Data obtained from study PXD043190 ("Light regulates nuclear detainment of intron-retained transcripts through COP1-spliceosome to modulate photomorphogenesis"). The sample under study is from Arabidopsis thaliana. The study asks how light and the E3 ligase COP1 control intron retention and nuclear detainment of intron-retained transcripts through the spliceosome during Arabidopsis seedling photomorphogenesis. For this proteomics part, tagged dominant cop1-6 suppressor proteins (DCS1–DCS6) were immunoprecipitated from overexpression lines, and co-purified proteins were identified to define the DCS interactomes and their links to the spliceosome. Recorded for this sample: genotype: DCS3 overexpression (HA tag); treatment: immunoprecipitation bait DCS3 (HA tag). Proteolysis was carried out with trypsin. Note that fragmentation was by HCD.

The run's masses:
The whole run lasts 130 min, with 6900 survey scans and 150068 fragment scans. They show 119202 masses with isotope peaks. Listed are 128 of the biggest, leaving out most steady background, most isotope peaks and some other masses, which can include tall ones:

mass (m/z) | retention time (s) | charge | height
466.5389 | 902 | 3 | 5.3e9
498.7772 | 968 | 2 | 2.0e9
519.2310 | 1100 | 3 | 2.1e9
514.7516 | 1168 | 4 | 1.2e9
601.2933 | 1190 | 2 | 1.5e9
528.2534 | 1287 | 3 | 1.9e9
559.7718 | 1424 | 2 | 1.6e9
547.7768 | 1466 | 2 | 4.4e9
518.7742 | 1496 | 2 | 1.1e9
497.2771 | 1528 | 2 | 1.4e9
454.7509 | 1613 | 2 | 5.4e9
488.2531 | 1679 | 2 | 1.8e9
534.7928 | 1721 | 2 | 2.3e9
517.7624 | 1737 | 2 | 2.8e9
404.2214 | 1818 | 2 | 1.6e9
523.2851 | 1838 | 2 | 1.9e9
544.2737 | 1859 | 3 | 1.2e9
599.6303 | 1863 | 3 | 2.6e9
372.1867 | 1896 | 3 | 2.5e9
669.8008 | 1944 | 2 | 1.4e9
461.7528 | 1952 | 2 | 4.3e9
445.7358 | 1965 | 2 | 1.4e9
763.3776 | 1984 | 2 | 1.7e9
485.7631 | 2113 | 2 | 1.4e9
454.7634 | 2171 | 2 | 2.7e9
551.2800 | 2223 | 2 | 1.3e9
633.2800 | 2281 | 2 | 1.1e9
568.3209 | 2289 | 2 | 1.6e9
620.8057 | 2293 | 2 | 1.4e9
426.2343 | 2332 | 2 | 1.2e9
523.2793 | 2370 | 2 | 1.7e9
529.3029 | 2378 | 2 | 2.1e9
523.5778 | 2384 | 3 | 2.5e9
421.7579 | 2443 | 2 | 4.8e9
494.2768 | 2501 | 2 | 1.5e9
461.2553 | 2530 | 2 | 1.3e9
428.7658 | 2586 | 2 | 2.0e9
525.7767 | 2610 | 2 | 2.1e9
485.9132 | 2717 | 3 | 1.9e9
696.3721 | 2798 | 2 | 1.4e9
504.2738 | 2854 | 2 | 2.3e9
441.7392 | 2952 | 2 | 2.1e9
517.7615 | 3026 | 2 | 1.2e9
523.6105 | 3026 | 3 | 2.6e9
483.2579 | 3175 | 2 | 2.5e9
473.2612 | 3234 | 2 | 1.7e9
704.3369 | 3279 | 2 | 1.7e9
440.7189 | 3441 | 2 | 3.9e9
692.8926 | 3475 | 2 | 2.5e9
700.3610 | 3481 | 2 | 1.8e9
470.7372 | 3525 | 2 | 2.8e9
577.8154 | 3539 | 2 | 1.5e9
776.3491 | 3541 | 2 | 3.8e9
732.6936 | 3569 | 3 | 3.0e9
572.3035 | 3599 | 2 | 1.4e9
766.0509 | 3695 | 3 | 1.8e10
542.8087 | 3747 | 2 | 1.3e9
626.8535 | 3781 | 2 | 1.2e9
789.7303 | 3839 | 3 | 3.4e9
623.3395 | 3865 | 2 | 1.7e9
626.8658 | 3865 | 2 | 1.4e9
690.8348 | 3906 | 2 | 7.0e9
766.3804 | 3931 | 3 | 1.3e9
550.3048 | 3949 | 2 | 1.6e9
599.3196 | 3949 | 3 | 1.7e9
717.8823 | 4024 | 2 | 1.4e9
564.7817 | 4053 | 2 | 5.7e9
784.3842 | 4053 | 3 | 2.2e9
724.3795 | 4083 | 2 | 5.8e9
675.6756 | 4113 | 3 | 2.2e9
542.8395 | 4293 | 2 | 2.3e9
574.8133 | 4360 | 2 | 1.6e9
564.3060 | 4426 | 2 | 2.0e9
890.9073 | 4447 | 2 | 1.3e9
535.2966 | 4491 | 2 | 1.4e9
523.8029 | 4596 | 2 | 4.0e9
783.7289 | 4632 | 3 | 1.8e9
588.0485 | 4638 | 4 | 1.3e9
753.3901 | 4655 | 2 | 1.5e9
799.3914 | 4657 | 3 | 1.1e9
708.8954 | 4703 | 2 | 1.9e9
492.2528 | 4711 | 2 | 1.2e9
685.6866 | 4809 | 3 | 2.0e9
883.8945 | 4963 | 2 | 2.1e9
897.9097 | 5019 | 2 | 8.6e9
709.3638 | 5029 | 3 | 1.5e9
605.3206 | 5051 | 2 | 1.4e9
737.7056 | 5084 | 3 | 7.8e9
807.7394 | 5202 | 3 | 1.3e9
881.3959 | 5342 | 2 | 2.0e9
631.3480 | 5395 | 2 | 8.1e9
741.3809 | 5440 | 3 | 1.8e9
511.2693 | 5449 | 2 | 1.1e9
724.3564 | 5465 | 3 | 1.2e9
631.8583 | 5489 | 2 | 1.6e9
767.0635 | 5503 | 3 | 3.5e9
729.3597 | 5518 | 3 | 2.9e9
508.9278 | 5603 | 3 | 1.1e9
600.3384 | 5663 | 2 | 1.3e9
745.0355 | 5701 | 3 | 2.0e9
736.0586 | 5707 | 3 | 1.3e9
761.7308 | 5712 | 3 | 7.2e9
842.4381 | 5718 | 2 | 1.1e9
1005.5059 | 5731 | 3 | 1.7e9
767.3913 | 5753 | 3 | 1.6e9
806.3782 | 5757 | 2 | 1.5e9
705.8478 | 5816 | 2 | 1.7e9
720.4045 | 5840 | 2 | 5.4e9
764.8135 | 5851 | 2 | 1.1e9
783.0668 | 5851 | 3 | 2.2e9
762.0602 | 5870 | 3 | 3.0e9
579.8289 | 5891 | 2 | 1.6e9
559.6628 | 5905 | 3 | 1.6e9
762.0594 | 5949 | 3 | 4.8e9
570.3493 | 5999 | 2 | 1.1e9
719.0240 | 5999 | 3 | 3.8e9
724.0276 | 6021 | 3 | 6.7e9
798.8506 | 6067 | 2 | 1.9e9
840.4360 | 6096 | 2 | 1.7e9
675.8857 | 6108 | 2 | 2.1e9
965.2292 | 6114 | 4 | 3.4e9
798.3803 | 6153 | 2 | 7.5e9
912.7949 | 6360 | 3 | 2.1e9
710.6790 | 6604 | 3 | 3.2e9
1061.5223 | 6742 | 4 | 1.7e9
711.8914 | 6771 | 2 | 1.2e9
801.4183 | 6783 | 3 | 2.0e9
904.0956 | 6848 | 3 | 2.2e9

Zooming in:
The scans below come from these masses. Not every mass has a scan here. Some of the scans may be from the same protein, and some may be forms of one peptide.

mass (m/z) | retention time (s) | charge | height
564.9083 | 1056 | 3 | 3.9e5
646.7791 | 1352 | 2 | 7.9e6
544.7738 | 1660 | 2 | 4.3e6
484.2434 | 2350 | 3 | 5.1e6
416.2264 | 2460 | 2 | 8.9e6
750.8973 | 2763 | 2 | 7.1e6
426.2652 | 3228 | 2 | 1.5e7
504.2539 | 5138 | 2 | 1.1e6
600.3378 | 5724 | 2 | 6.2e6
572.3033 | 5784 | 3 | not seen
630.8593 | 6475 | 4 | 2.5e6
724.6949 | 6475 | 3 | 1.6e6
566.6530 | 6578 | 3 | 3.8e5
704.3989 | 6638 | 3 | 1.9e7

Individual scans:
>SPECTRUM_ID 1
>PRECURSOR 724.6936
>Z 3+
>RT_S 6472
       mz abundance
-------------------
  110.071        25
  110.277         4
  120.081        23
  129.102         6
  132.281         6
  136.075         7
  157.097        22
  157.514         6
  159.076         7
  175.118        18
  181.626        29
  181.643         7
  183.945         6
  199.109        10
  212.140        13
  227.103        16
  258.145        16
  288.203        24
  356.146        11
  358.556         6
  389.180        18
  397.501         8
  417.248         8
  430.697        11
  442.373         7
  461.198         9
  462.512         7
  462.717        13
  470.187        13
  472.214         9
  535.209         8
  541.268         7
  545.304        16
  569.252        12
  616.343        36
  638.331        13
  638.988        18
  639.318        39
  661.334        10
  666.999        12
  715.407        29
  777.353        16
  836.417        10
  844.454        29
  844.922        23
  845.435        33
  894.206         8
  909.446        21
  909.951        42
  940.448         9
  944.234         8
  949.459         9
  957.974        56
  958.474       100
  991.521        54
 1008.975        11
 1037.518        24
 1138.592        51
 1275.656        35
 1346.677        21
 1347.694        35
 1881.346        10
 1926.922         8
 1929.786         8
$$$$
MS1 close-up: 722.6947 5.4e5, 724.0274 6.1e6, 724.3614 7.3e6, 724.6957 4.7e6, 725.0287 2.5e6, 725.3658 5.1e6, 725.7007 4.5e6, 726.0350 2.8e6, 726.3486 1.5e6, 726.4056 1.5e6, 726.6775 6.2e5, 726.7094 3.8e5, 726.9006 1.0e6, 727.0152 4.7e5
Best candidate: VGTPEENVAHFFEVAQEIR (near certain, 99%)
Fragment ions:
y(1): 175.118
y(2): 288.203
y(3): 417.248
y(4): 545.304
y(5): 616.343
y(6): 715.407
y(7): 844.454
y(8): 991.521
y(9): 1138.592
y(10): 1275.656
y(10)++: 638.331
y(11): 1346.677
y(14)++: 844.922
y(15)++: 909.446
y(16)++: 957.974
y(16)+++: 638.988
b(2): 157.097
b(3): 258.145
y(14)-NH3++: 836.417
y(16)-NH3++: 949.459
a(2): 129.102
internal GT: 159.076
internal TP: 199.109
internal PE: 227.103
internal PEE: 356.146
internal PEEN: 470.187
Imm-H: 110.071
Imm-F: 120.081
y(16)+++ isotope: 639.318
y(15)++ isotope: 909.951
y(16)++ isotope: 958.474

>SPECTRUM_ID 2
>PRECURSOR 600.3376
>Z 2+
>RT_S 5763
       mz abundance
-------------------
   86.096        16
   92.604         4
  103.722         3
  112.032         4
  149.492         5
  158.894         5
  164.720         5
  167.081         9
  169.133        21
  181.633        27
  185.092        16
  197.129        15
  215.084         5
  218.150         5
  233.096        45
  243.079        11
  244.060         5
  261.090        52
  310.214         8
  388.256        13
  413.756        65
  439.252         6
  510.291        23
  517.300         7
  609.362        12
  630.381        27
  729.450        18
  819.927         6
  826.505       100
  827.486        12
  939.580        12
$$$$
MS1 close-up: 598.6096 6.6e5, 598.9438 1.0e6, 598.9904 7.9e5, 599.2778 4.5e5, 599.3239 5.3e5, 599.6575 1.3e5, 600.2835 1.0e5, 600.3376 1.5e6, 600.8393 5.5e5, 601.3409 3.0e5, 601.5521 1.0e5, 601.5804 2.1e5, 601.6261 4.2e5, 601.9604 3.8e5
Best candidate: no reliable match

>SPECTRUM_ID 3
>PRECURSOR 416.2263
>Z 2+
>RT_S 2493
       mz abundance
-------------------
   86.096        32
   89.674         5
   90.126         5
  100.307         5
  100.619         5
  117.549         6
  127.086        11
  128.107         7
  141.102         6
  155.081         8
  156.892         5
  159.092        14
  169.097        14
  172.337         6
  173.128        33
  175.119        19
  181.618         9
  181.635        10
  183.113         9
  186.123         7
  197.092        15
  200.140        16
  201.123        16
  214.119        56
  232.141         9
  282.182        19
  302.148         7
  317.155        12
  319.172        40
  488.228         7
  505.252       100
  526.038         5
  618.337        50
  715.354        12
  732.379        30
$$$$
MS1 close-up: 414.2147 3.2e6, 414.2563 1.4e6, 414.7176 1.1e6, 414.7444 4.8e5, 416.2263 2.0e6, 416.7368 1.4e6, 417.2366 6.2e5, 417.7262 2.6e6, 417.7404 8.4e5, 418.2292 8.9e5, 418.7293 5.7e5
Best candidate: VNIWSGR (near certain, 99%)
Fragment ions:
y(1): 175.119
y(2): 232.141
y(3): 319.172
y(4): 505.252
y(5): 618.337
y(6): 732.379
b(2): 214.119
y(3)-NH3: 302.148
y(4)-NH3: 488.228
y(6)-NH3: 715.354
b(2)-NH3: 197.092
a(2): 186.123
Imm-L/I: 86.096
Imm-W: 159.092

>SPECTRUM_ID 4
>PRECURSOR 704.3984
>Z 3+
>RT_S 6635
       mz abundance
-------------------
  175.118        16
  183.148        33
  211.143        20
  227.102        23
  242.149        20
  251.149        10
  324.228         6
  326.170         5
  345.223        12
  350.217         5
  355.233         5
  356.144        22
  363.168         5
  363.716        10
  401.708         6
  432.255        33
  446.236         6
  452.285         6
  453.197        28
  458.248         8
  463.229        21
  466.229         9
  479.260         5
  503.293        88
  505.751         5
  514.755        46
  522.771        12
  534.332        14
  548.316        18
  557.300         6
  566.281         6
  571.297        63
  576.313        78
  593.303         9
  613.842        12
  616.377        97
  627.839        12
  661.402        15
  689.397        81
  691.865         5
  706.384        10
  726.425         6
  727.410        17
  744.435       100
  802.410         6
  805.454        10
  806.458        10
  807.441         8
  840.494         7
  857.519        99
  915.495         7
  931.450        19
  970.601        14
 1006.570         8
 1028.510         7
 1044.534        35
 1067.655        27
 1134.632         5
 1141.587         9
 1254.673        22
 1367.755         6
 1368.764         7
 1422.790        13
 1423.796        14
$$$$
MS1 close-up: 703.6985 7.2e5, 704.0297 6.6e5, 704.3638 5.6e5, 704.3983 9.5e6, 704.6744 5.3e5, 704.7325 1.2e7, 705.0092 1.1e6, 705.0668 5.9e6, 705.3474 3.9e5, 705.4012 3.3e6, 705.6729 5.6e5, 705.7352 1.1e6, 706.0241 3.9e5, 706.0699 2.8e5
Best candidate: IPEVHIPEEPILQLASGLR (likely, 70%); or IPEVHIPEEPLLQLASGLR (long shot, 30%)
The I/L forms fit the peaks equally well.
Fragment ions (best match):
y(1): 175.118
y(3): 345.223
y(4): 432.255
y(5): 503.293
y(6): 616.377
y(7): 744.435
y(8): 857.519
y(9): 970.601
y(10): 1067.655
y(10)++: 534.332
y(13): 1422.790
b(2): 211.143
b(5): 576.313
b(6): 689.397
b(8): 915.495
b(8)++: 458.248
b(9): 1044.534
b(9)++: 522.771
b(10): 1141.587
b(10)++: 571.297
b(11): 1254.673
b(11)++: 627.839
b(12): 1367.755
y(7)-H2O: 726.425
y(7)-NH3: 727.410
y(7)-H2O++: 363.716
y(8)-NH3: 840.494
a(2): 183.148
a(5): 548.316
a(6): 661.402
internal PE: 227.102
internal LQ: 242.149
internal HI: 251.149
internal PIL: 324.228
internal PEV: 326.170
internal VHI: 350.217
internal ILQ: 355.233
internal PEE: 356.144
internal PILQ: 452.285
internal PEEP: 453.197
internal PEVH: 463.229
internal EVHI: 479.260
internal PEEPI: 566.281
b(12) isotope: 1368.764
y(13) isotope: 1423.796

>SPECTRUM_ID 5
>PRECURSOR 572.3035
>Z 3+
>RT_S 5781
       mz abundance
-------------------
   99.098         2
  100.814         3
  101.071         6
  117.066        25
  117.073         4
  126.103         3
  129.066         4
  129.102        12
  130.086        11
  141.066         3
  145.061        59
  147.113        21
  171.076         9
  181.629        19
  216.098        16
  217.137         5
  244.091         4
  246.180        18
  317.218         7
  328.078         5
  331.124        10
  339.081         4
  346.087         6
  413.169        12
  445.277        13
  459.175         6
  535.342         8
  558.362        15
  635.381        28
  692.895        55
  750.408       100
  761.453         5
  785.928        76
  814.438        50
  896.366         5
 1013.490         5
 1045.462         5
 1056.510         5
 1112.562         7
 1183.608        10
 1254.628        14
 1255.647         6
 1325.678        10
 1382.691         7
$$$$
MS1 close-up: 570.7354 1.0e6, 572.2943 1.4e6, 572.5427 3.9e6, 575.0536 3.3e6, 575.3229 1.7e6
Best candidate: SGADDEALREIIGAAVK (near certain, 99%)
Fragment ions:
y(1): 147.113
y(2): 246.180
y(3): 317.218
y(5): 445.277
y(6): 558.362
y(10)++: 535.342
y(12)++: 635.381
y(13)++: 692.895
y(14)++: 750.408
y(15)++: 785.928
y(16)++: 814.438
b(2): 145.061
b(3): 216.098
b(4): 331.124
y(1)-H2O: 129.102
y(1)-NH3: 130.086
a(2): 117.066
internal GA-CO: 101.071
internal GA: 129.066
internal GAD: 244.091

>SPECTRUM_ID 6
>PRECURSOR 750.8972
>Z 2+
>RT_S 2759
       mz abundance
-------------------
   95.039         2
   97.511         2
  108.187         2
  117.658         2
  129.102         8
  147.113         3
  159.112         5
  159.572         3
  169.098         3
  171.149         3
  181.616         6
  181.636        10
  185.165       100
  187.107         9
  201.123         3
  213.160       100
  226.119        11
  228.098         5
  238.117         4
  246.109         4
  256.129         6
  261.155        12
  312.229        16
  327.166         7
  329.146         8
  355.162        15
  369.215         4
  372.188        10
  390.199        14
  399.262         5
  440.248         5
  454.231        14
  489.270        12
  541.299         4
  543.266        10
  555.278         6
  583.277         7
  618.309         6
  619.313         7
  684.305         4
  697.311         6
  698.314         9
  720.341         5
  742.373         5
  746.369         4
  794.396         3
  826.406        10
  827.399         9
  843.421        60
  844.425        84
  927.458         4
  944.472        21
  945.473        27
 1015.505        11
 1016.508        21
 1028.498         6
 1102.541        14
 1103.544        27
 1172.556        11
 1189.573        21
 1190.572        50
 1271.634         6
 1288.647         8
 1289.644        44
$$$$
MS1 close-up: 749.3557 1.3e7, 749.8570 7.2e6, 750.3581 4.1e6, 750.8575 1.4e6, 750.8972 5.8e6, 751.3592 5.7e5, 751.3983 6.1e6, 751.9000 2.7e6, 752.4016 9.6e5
Best candidate: LVVSSATPQEVENK (near certain, 99%)
Fragment ions:
y(1): 147.113
y(2): 261.155
y(3): 390.199
y(4): 489.270
y(5): 618.309
y(6): 746.369
y(7): 843.421
y(8): 944.472
y(9): 1015.505
y(10): 1102.541
y(11): 1189.573
y(12): 1288.647
b(2): 213.160
b(3): 312.229
b(4): 399.262
y(1)-H2O: 129.102
y(3)-H2O: 372.188
y(7)-NH3: 826.406
y(10)-NH3++: 543.266
y(11)-NH3: 1172.556
a(2): 185.165
internal VS-CO: 159.112
internal VS-H2O: 169.098
internal VS: 187.107
internal PQ: 226.119
internal SSA-H2O: 228.098
internal SSA: 246.109
internal TPQ: 327.166
internal PQE: 355.162
internal PQEV: 454.231
internal PQEVE: 583.277

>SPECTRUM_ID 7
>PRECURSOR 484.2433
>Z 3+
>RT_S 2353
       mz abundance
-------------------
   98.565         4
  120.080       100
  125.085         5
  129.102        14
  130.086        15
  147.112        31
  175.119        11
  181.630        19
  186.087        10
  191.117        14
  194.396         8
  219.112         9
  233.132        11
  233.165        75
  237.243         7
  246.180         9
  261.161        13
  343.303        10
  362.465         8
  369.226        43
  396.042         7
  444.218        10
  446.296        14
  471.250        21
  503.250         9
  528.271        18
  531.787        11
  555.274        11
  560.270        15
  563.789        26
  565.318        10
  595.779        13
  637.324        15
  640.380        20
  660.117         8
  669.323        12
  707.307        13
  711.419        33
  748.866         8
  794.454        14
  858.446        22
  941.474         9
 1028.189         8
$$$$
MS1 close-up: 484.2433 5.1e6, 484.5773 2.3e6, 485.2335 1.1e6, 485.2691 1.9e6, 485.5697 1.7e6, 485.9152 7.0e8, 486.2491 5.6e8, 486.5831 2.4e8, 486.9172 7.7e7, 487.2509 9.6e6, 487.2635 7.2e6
Best candidate: LFANM(+15.99)M(+15.99)AGHSLVK (near certain, 99%)
Fragment ions:
y(1): 147.112
y(2): 246.180
y(4): 446.296
y(6): 640.380
y(7): 711.419
y(8): 858.446
y(9)++: 503.250
y(10)++: 560.270
y(11)++: 595.779
y(12)++: 669.323
b(2): 261.161
y(1)-H2O: 129.102
y(1)-NH3: 130.086
y(8)-CH4SO: 794.454
y(9)-CH4SO++: 471.250
y(10)-CH4SO++: 528.271
y(11)-CH4SO++: 563.789
y(12)-CH4SO++: 637.324
a(2): 233.165
internal AN: 186.087
internal FA-CO: 191.117
internal FA: 219.112
Imm-F: 120.080

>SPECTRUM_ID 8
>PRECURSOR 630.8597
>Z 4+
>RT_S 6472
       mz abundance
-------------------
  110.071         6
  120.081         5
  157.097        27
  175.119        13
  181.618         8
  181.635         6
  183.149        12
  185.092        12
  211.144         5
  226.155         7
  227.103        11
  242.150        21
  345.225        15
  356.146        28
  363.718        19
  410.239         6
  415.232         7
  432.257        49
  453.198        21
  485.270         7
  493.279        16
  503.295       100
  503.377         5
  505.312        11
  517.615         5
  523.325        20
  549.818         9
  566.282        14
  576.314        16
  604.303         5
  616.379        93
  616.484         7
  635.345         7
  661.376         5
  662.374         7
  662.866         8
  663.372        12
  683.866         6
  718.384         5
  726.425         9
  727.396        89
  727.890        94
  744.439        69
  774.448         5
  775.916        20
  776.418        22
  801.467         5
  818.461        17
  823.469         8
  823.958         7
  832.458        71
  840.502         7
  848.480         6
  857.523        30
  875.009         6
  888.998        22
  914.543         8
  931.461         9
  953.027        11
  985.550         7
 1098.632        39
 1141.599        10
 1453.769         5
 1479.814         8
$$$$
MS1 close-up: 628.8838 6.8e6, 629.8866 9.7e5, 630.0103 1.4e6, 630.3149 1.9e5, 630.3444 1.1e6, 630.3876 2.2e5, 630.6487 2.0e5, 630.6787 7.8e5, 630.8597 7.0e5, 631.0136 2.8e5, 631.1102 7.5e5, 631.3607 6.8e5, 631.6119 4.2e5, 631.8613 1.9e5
Best candidate: SPPKIPEVHIPEEPILQLASGLR (likely, 70%); or SPPKIPEVHIPEEPLLQLASGLR (long shot, 30%)
The I/L forms fit the peaks equally well.
Fragment ions (best match):
y(1): 175.119
y(3): 345.225
y(4): 432.257
y(5): 503.295
y(6): 616.379
y(7): 744.439
y(8): 857.523
y(12)++: 663.372
b(2): 185.092
b(4): 410.239
b(5): 523.325
b(8): 848.480
b(9): 985.550
b(9)++: 493.279
b(10): 1098.632
b(10)++: 549.818
b(12)++: 662.866
b(13): 1453.769
b(13)++: 727.396
b(14)++: 775.916
b(14)+++: 517.615
b(15)++: 832.458
b(16)++: 888.998
b(17)++: 953.027
y(4)-NH3: 415.232
y(7)-H2O: 726.425
y(7)-H2O++: 363.718
y(8)-NH3: 840.502
b(5)-H2O: 505.312
b(13)-H2O++: 718.384
a(2): 157.097
internal IP-CO: 183.149
internal IP: 211.144
internal PK: 226.155
internal PE: 227.103
internal LQ: 242.150
internal PEE: 356.146
internal PEEP: 453.198
internal PEEPI: 566.282
internal PEVHI: 576.314
Imm-H: 110.071
b(14)++ isotope: 776.418

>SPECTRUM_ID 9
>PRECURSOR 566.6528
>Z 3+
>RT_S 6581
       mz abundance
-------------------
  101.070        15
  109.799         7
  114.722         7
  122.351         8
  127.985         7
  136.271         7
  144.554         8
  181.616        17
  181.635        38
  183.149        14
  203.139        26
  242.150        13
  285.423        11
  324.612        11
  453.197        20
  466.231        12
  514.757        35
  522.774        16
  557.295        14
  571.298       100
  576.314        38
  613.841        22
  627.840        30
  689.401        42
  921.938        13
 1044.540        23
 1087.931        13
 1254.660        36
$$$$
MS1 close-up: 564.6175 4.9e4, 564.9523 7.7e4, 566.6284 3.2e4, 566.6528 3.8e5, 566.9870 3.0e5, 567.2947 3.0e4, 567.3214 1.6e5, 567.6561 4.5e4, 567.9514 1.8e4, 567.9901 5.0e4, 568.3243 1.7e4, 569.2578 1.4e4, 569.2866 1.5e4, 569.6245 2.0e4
Best candidate: IPEVHIPEEPILQLA (likely, 65%); or IPEVHIPEEPLLQLA (long shot, 25%)
The I/L forms fit the peaks equally well.
Fragment ions (best match):
y(2): 203.139
b(5): 576.314
b(6): 689.401
b(9): 1044.540
b(9)++: 522.774
b(10)++: 571.298
b(11): 1254.660
b(11)++: 627.840
a(2): 183.149
internal LQ: 242.150
internal PEEP: 453.197
Imm-Q: 101.070

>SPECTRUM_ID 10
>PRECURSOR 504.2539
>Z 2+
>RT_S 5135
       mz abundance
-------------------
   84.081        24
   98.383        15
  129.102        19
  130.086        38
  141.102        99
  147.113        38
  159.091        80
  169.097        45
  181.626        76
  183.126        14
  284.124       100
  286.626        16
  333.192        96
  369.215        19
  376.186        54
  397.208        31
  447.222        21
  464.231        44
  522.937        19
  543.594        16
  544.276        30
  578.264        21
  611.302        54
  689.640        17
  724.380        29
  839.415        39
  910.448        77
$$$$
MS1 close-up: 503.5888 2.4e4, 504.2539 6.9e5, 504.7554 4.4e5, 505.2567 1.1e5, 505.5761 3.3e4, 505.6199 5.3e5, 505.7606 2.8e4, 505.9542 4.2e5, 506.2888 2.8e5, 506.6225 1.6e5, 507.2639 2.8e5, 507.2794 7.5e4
Best candidate: PADIFMWK (near certain, 99%)
Fragment ions:
y(1): 147.113
y(2): 333.192
y(3): 464.231
y(4): 611.302
y(5): 724.380
y(6): 839.415
y(7): 910.448
b(2): 169.097
b(3): 284.124
b(4): 397.208
b(5): 544.276
y(1)-H2O: 129.102
y(1)-NH3: 130.086
a(2): 141.102
a(4): 369.215
internal DIF: 376.186
internal ADIF: 447.222
Imm-K-NH3: 84.081
Imm-W: 159.091

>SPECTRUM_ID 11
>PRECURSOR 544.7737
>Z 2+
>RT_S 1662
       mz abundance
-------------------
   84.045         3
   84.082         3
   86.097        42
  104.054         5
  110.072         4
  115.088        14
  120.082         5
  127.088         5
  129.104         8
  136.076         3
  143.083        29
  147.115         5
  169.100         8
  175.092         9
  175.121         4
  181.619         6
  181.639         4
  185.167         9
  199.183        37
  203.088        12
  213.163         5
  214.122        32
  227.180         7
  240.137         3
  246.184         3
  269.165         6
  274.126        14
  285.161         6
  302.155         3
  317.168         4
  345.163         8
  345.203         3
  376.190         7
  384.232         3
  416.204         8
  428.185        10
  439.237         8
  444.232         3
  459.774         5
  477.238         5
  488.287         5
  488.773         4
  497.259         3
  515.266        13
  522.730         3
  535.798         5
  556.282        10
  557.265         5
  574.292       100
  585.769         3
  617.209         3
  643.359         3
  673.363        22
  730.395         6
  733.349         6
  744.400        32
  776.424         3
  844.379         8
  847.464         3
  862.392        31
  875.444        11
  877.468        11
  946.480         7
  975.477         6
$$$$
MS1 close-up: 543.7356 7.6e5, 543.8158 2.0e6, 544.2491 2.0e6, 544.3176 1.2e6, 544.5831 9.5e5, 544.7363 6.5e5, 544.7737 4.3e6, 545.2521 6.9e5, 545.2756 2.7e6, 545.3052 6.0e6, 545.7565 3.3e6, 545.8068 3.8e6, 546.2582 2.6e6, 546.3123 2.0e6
Best candidate: AAAMAVPTNDK (near certain, 99%)
Fragment ions:
y(1): 147.115
y(3): 376.190
y(4): 477.238
y(5): 574.292
y(6): 673.363
y(7): 744.400
y(8): 875.444
y(9): 946.480
b(2): 143.083
b(3): 214.122
b(4): 345.163
b(5): 416.204
y(1)-H2O: 129.104
y(5)-H2O: 556.282
y(5)-NH3: 557.265
b(6)-H2O: 497.259
a(2): 115.088
a(4): 317.168
internal AM-CO: 175.092
internal AM: 203.088
internal AAM: 274.126
internal MAV: 302.155
internal PTND: 428.185
Imm-K-NH3: 84.082
Imm-M: 104.054

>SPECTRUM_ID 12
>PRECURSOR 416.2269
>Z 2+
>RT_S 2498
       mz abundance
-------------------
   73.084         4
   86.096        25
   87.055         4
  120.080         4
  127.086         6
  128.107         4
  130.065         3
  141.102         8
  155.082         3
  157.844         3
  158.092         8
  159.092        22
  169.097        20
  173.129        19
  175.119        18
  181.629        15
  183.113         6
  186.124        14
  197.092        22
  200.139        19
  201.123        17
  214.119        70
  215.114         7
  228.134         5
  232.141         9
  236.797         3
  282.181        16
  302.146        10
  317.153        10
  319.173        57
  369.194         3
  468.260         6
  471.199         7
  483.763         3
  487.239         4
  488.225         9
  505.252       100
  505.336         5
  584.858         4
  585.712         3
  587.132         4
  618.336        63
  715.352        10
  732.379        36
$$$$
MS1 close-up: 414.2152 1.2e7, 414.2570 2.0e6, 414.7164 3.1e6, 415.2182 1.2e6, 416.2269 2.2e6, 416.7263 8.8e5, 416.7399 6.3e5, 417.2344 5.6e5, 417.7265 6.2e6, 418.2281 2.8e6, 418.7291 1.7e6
Same precursor as scan 3 and at about the same time. Shared peaks include scan 3's b(2), y(1), y(2), y(3), y(4), y(5) and y(6).
Best candidate: VNIWSGR (near certain, 99%)
Fragment ions:
y(1): 175.119
y(2): 232.141
y(3): 319.173
y(4): 505.252
y(5): 618.336
y(6): 732.379
b(2): 214.119
y(1)-NH3: 158.092
y(2)-NH3: 215.114
y(3)-NH3: 302.146
y(4)-H2O: 487.239
y(4)-NH3: 488.225
y(6)-NH3: 715.352
b(2)-NH3: 197.092
a(2): 186.124
internal NI-CO: 200.139
internal NI: 228.134
Imm-L/I: 86.096
Imm-N: 87.055
Imm-W: 159.092

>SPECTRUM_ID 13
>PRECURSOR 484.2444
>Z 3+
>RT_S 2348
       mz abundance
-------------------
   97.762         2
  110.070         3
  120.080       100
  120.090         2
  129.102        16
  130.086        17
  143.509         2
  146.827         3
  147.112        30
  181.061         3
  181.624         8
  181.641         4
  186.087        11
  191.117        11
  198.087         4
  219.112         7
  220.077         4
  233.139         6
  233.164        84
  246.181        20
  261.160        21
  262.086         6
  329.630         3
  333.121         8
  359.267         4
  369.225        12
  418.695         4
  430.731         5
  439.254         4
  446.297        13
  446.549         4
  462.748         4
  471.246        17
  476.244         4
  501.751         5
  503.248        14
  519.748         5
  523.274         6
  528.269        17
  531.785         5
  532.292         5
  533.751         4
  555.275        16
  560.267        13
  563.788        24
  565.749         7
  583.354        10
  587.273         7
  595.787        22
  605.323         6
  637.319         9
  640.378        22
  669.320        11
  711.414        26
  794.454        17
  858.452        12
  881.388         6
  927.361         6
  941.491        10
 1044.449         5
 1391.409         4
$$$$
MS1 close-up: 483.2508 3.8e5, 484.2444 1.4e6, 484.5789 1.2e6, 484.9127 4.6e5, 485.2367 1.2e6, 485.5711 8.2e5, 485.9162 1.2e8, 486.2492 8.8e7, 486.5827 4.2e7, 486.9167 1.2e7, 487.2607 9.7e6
The same precursor as scan 7 and at about the same time. The peaks in common include that scan's y(4), y(6), y(7), y(8), y(9)++, y(10)++, y(11)++ and y(12)++.
Best candidate: LFANM(+15.99)M(+15.99)AGHSLVK (near certain, 99%)
Fragment ions:
y(1): 147.112
y(2): 246.181
y(3): 359.267
y(4): 446.297
y(5): 583.354
y(6): 640.378
y(7): 711.414
y(8): 858.452
y(9)++: 503.248
y(10)++: 560.267
y(11)++: 595.787
y(12)++: 669.320
y(12)+++: 446.549
b(2): 261.160
y(1)-H2O: 129.102
y(1)-NH3: 130.086
y(8)-CH4SO: 794.454
y(9)-CH4SO: 941.491
y(9)-CH4SO++: 471.246
y(10)-CH4SO++: 528.269
y(11)-CH4SO++: 563.788
y(11)-NH3++: 587.273
y(12)-CH4SO++: 637.319
a(2): 233.164
internal AN: 186.087
internal FA-CO: 191.117
internal FA: 219.112
internal NM(+15.99): 262.086
internal ANM(+15.99): 333.121
Imm-H: 110.070
Imm-F: 120.080

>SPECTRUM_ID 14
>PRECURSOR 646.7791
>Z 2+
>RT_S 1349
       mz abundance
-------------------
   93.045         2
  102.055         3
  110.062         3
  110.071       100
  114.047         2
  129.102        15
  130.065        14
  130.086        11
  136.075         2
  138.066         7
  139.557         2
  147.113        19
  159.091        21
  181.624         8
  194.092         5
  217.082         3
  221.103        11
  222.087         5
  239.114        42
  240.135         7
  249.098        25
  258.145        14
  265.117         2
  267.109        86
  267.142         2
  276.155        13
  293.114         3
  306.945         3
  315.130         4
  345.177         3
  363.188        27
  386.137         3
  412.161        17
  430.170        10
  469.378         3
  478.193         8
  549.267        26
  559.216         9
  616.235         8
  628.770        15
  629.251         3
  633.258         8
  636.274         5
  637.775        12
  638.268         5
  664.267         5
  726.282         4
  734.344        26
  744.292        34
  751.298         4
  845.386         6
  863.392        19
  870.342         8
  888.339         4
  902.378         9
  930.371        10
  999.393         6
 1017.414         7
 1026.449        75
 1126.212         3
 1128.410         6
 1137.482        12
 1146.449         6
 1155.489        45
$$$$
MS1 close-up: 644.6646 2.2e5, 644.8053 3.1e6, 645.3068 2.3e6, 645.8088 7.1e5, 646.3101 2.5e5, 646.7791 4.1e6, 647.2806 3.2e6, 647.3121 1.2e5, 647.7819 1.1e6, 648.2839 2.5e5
Best candidate: HEYEGQWSEK (near certain, 99%)
Fragment ions:
y(1): 147.113
y(2): 276.155
y(3): 363.188
y(4): 549.267
y(6): 734.344
y(7): 863.392
y(8): 1026.449
y(9): 1155.489
b(2): 267.109
b(3): 430.170
b(4): 559.216
b(5): 616.235
b(6): 744.292
b(7): 930.371
b(8): 1017.414
b(9): 1146.449
y(1)-H2O: 129.102
y(1)-NH3: 130.086
y(2)-H2O: 258.145
y(3)-H2O: 345.177
y(7)-H2O: 845.386
y(9)-H2O: 1137.482
b(2)-H2O: 249.098
b(3)-H2O: 412.161
b(6)-H2O: 726.282
b(8)-H2O: 999.393
a(2): 239.114
a(7): 902.378
parent-H2O++: 637.775
parent-NH3++: 638.268
internal SE: 217.082
internal EY-CO: 265.117
internal EY: 293.114
internal EGQ: 315.130
internal YEGQ: 478.193
Imm-E: 102.055
Imm-H: 110.071
Imm-Y: 136.075
Imm-W: 159.091

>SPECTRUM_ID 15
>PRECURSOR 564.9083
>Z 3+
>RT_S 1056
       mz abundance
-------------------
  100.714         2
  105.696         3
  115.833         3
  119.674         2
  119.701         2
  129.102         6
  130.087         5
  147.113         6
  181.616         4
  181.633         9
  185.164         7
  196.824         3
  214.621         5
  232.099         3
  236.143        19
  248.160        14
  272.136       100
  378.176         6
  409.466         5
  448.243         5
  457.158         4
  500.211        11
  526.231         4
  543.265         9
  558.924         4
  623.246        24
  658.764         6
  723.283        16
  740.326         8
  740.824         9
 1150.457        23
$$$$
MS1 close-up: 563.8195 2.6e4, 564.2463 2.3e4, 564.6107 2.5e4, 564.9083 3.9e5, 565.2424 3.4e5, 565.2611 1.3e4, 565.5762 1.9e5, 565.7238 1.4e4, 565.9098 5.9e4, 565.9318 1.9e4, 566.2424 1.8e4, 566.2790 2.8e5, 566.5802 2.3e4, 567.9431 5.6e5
Best candidate: RRDDPDEDMDAETK (near certain, 99%)
Fragment ions:
y(1): 147.113
y(2): 248.160
y(4): 448.243
y(10): 1150.457
b(3)++: 214.621
b(4): 543.265
b(4)++: 272.136
b(6)++: 378.176
b(8)++: 500.211
b(10)++: 623.246
b(11)++: 658.764
b(12)++: 723.283
y(1)-H2O: 129.102
y(1)-NH3: 130.087
internal DPDE: 457.158

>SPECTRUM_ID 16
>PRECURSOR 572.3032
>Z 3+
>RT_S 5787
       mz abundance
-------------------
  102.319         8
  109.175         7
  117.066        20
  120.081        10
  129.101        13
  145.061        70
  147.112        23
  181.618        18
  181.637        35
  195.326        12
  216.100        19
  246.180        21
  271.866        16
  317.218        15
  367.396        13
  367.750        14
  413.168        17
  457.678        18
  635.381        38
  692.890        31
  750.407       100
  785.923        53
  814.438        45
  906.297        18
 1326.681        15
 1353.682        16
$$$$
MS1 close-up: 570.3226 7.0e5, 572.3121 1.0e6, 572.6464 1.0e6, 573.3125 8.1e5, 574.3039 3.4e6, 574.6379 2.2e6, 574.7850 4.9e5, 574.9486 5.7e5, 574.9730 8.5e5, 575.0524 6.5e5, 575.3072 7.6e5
The same precursor as scan 5 and at about the same time. Recurring here: scan 5's y(1), y(2), y(3), y(12)++, y(13)++, y(14)++, y(15)++ and y(16)++.
Best candidate: SGADDEALREIIGAAVK (near certain, 99%)
Fragment ions:
y(1): 147.112
y(2): 246.180
y(3): 317.218
y(12)++: 635.381
y(13)++: 692.890
y(14)++: 750.407
y(15)++: 785.923
y(16)++: 814.438
b(2): 145.061
b(3): 216.100
y(1)-H2O: 129.101
a(2): 117.066

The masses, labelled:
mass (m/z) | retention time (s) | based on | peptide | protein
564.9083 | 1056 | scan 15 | RRDDPDEDMDAETK | LIS
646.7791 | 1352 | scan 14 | HEYEGQWSEK | TMN9
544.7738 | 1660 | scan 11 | AAAMAVPTNDK | LIS
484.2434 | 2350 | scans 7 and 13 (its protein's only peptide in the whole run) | LFANM(+15.99)M(+15.99)AGHSLVK | ATP6-2 (or a close relative) (rests on one peptide)
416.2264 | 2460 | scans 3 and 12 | VNIWSGR | LIS
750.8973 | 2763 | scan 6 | LVVSSATPQEVENK | TMN9
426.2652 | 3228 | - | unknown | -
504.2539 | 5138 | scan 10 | PADIFMWK | RTNLB1 (or a close relative)
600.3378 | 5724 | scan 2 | unknown | -
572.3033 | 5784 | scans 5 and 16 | SGADDEALREIIGAAVK | CNX2
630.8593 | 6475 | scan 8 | SPPKIPEVHIPEEPILQLASGLR (I or L uncertain) | RTNLB1 (or a close relative)
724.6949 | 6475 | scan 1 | VGTPEENVAHFFEVAQEIR | HEME2
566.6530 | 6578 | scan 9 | IPEVHIPEEPILQLA (I or L uncertain) | RTNLB1 (or a close relative)
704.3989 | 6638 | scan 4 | IPEVHIPEEPILQLASGLR (I or L uncertain) | RTNLB1 (or a close relative)

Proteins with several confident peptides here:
- Scans 3, 11, 12 and 15: 3 peptides of U4/U6 small nuclear ribonucleoprotein PRP4-like protein (LIS, O22212). These scans cover residues 114-124, 223-236 and 490-496 of its 554 residues.
- Scans 4, 8, 9 and 10: 4 peptides of Reticulon-like protein B1 (RTNLB1, Q9SUR3). These scans cover residues 89-96 and 150-172 of its 275 residues. Each could also come from a close relative.
- Scans 6 and 14: 2 peptides of Transmembrane 9 superfamily member 9 (TMN9, Q9C5N2). These scans cover residues 212-221 and 234-247 of its 644 residues.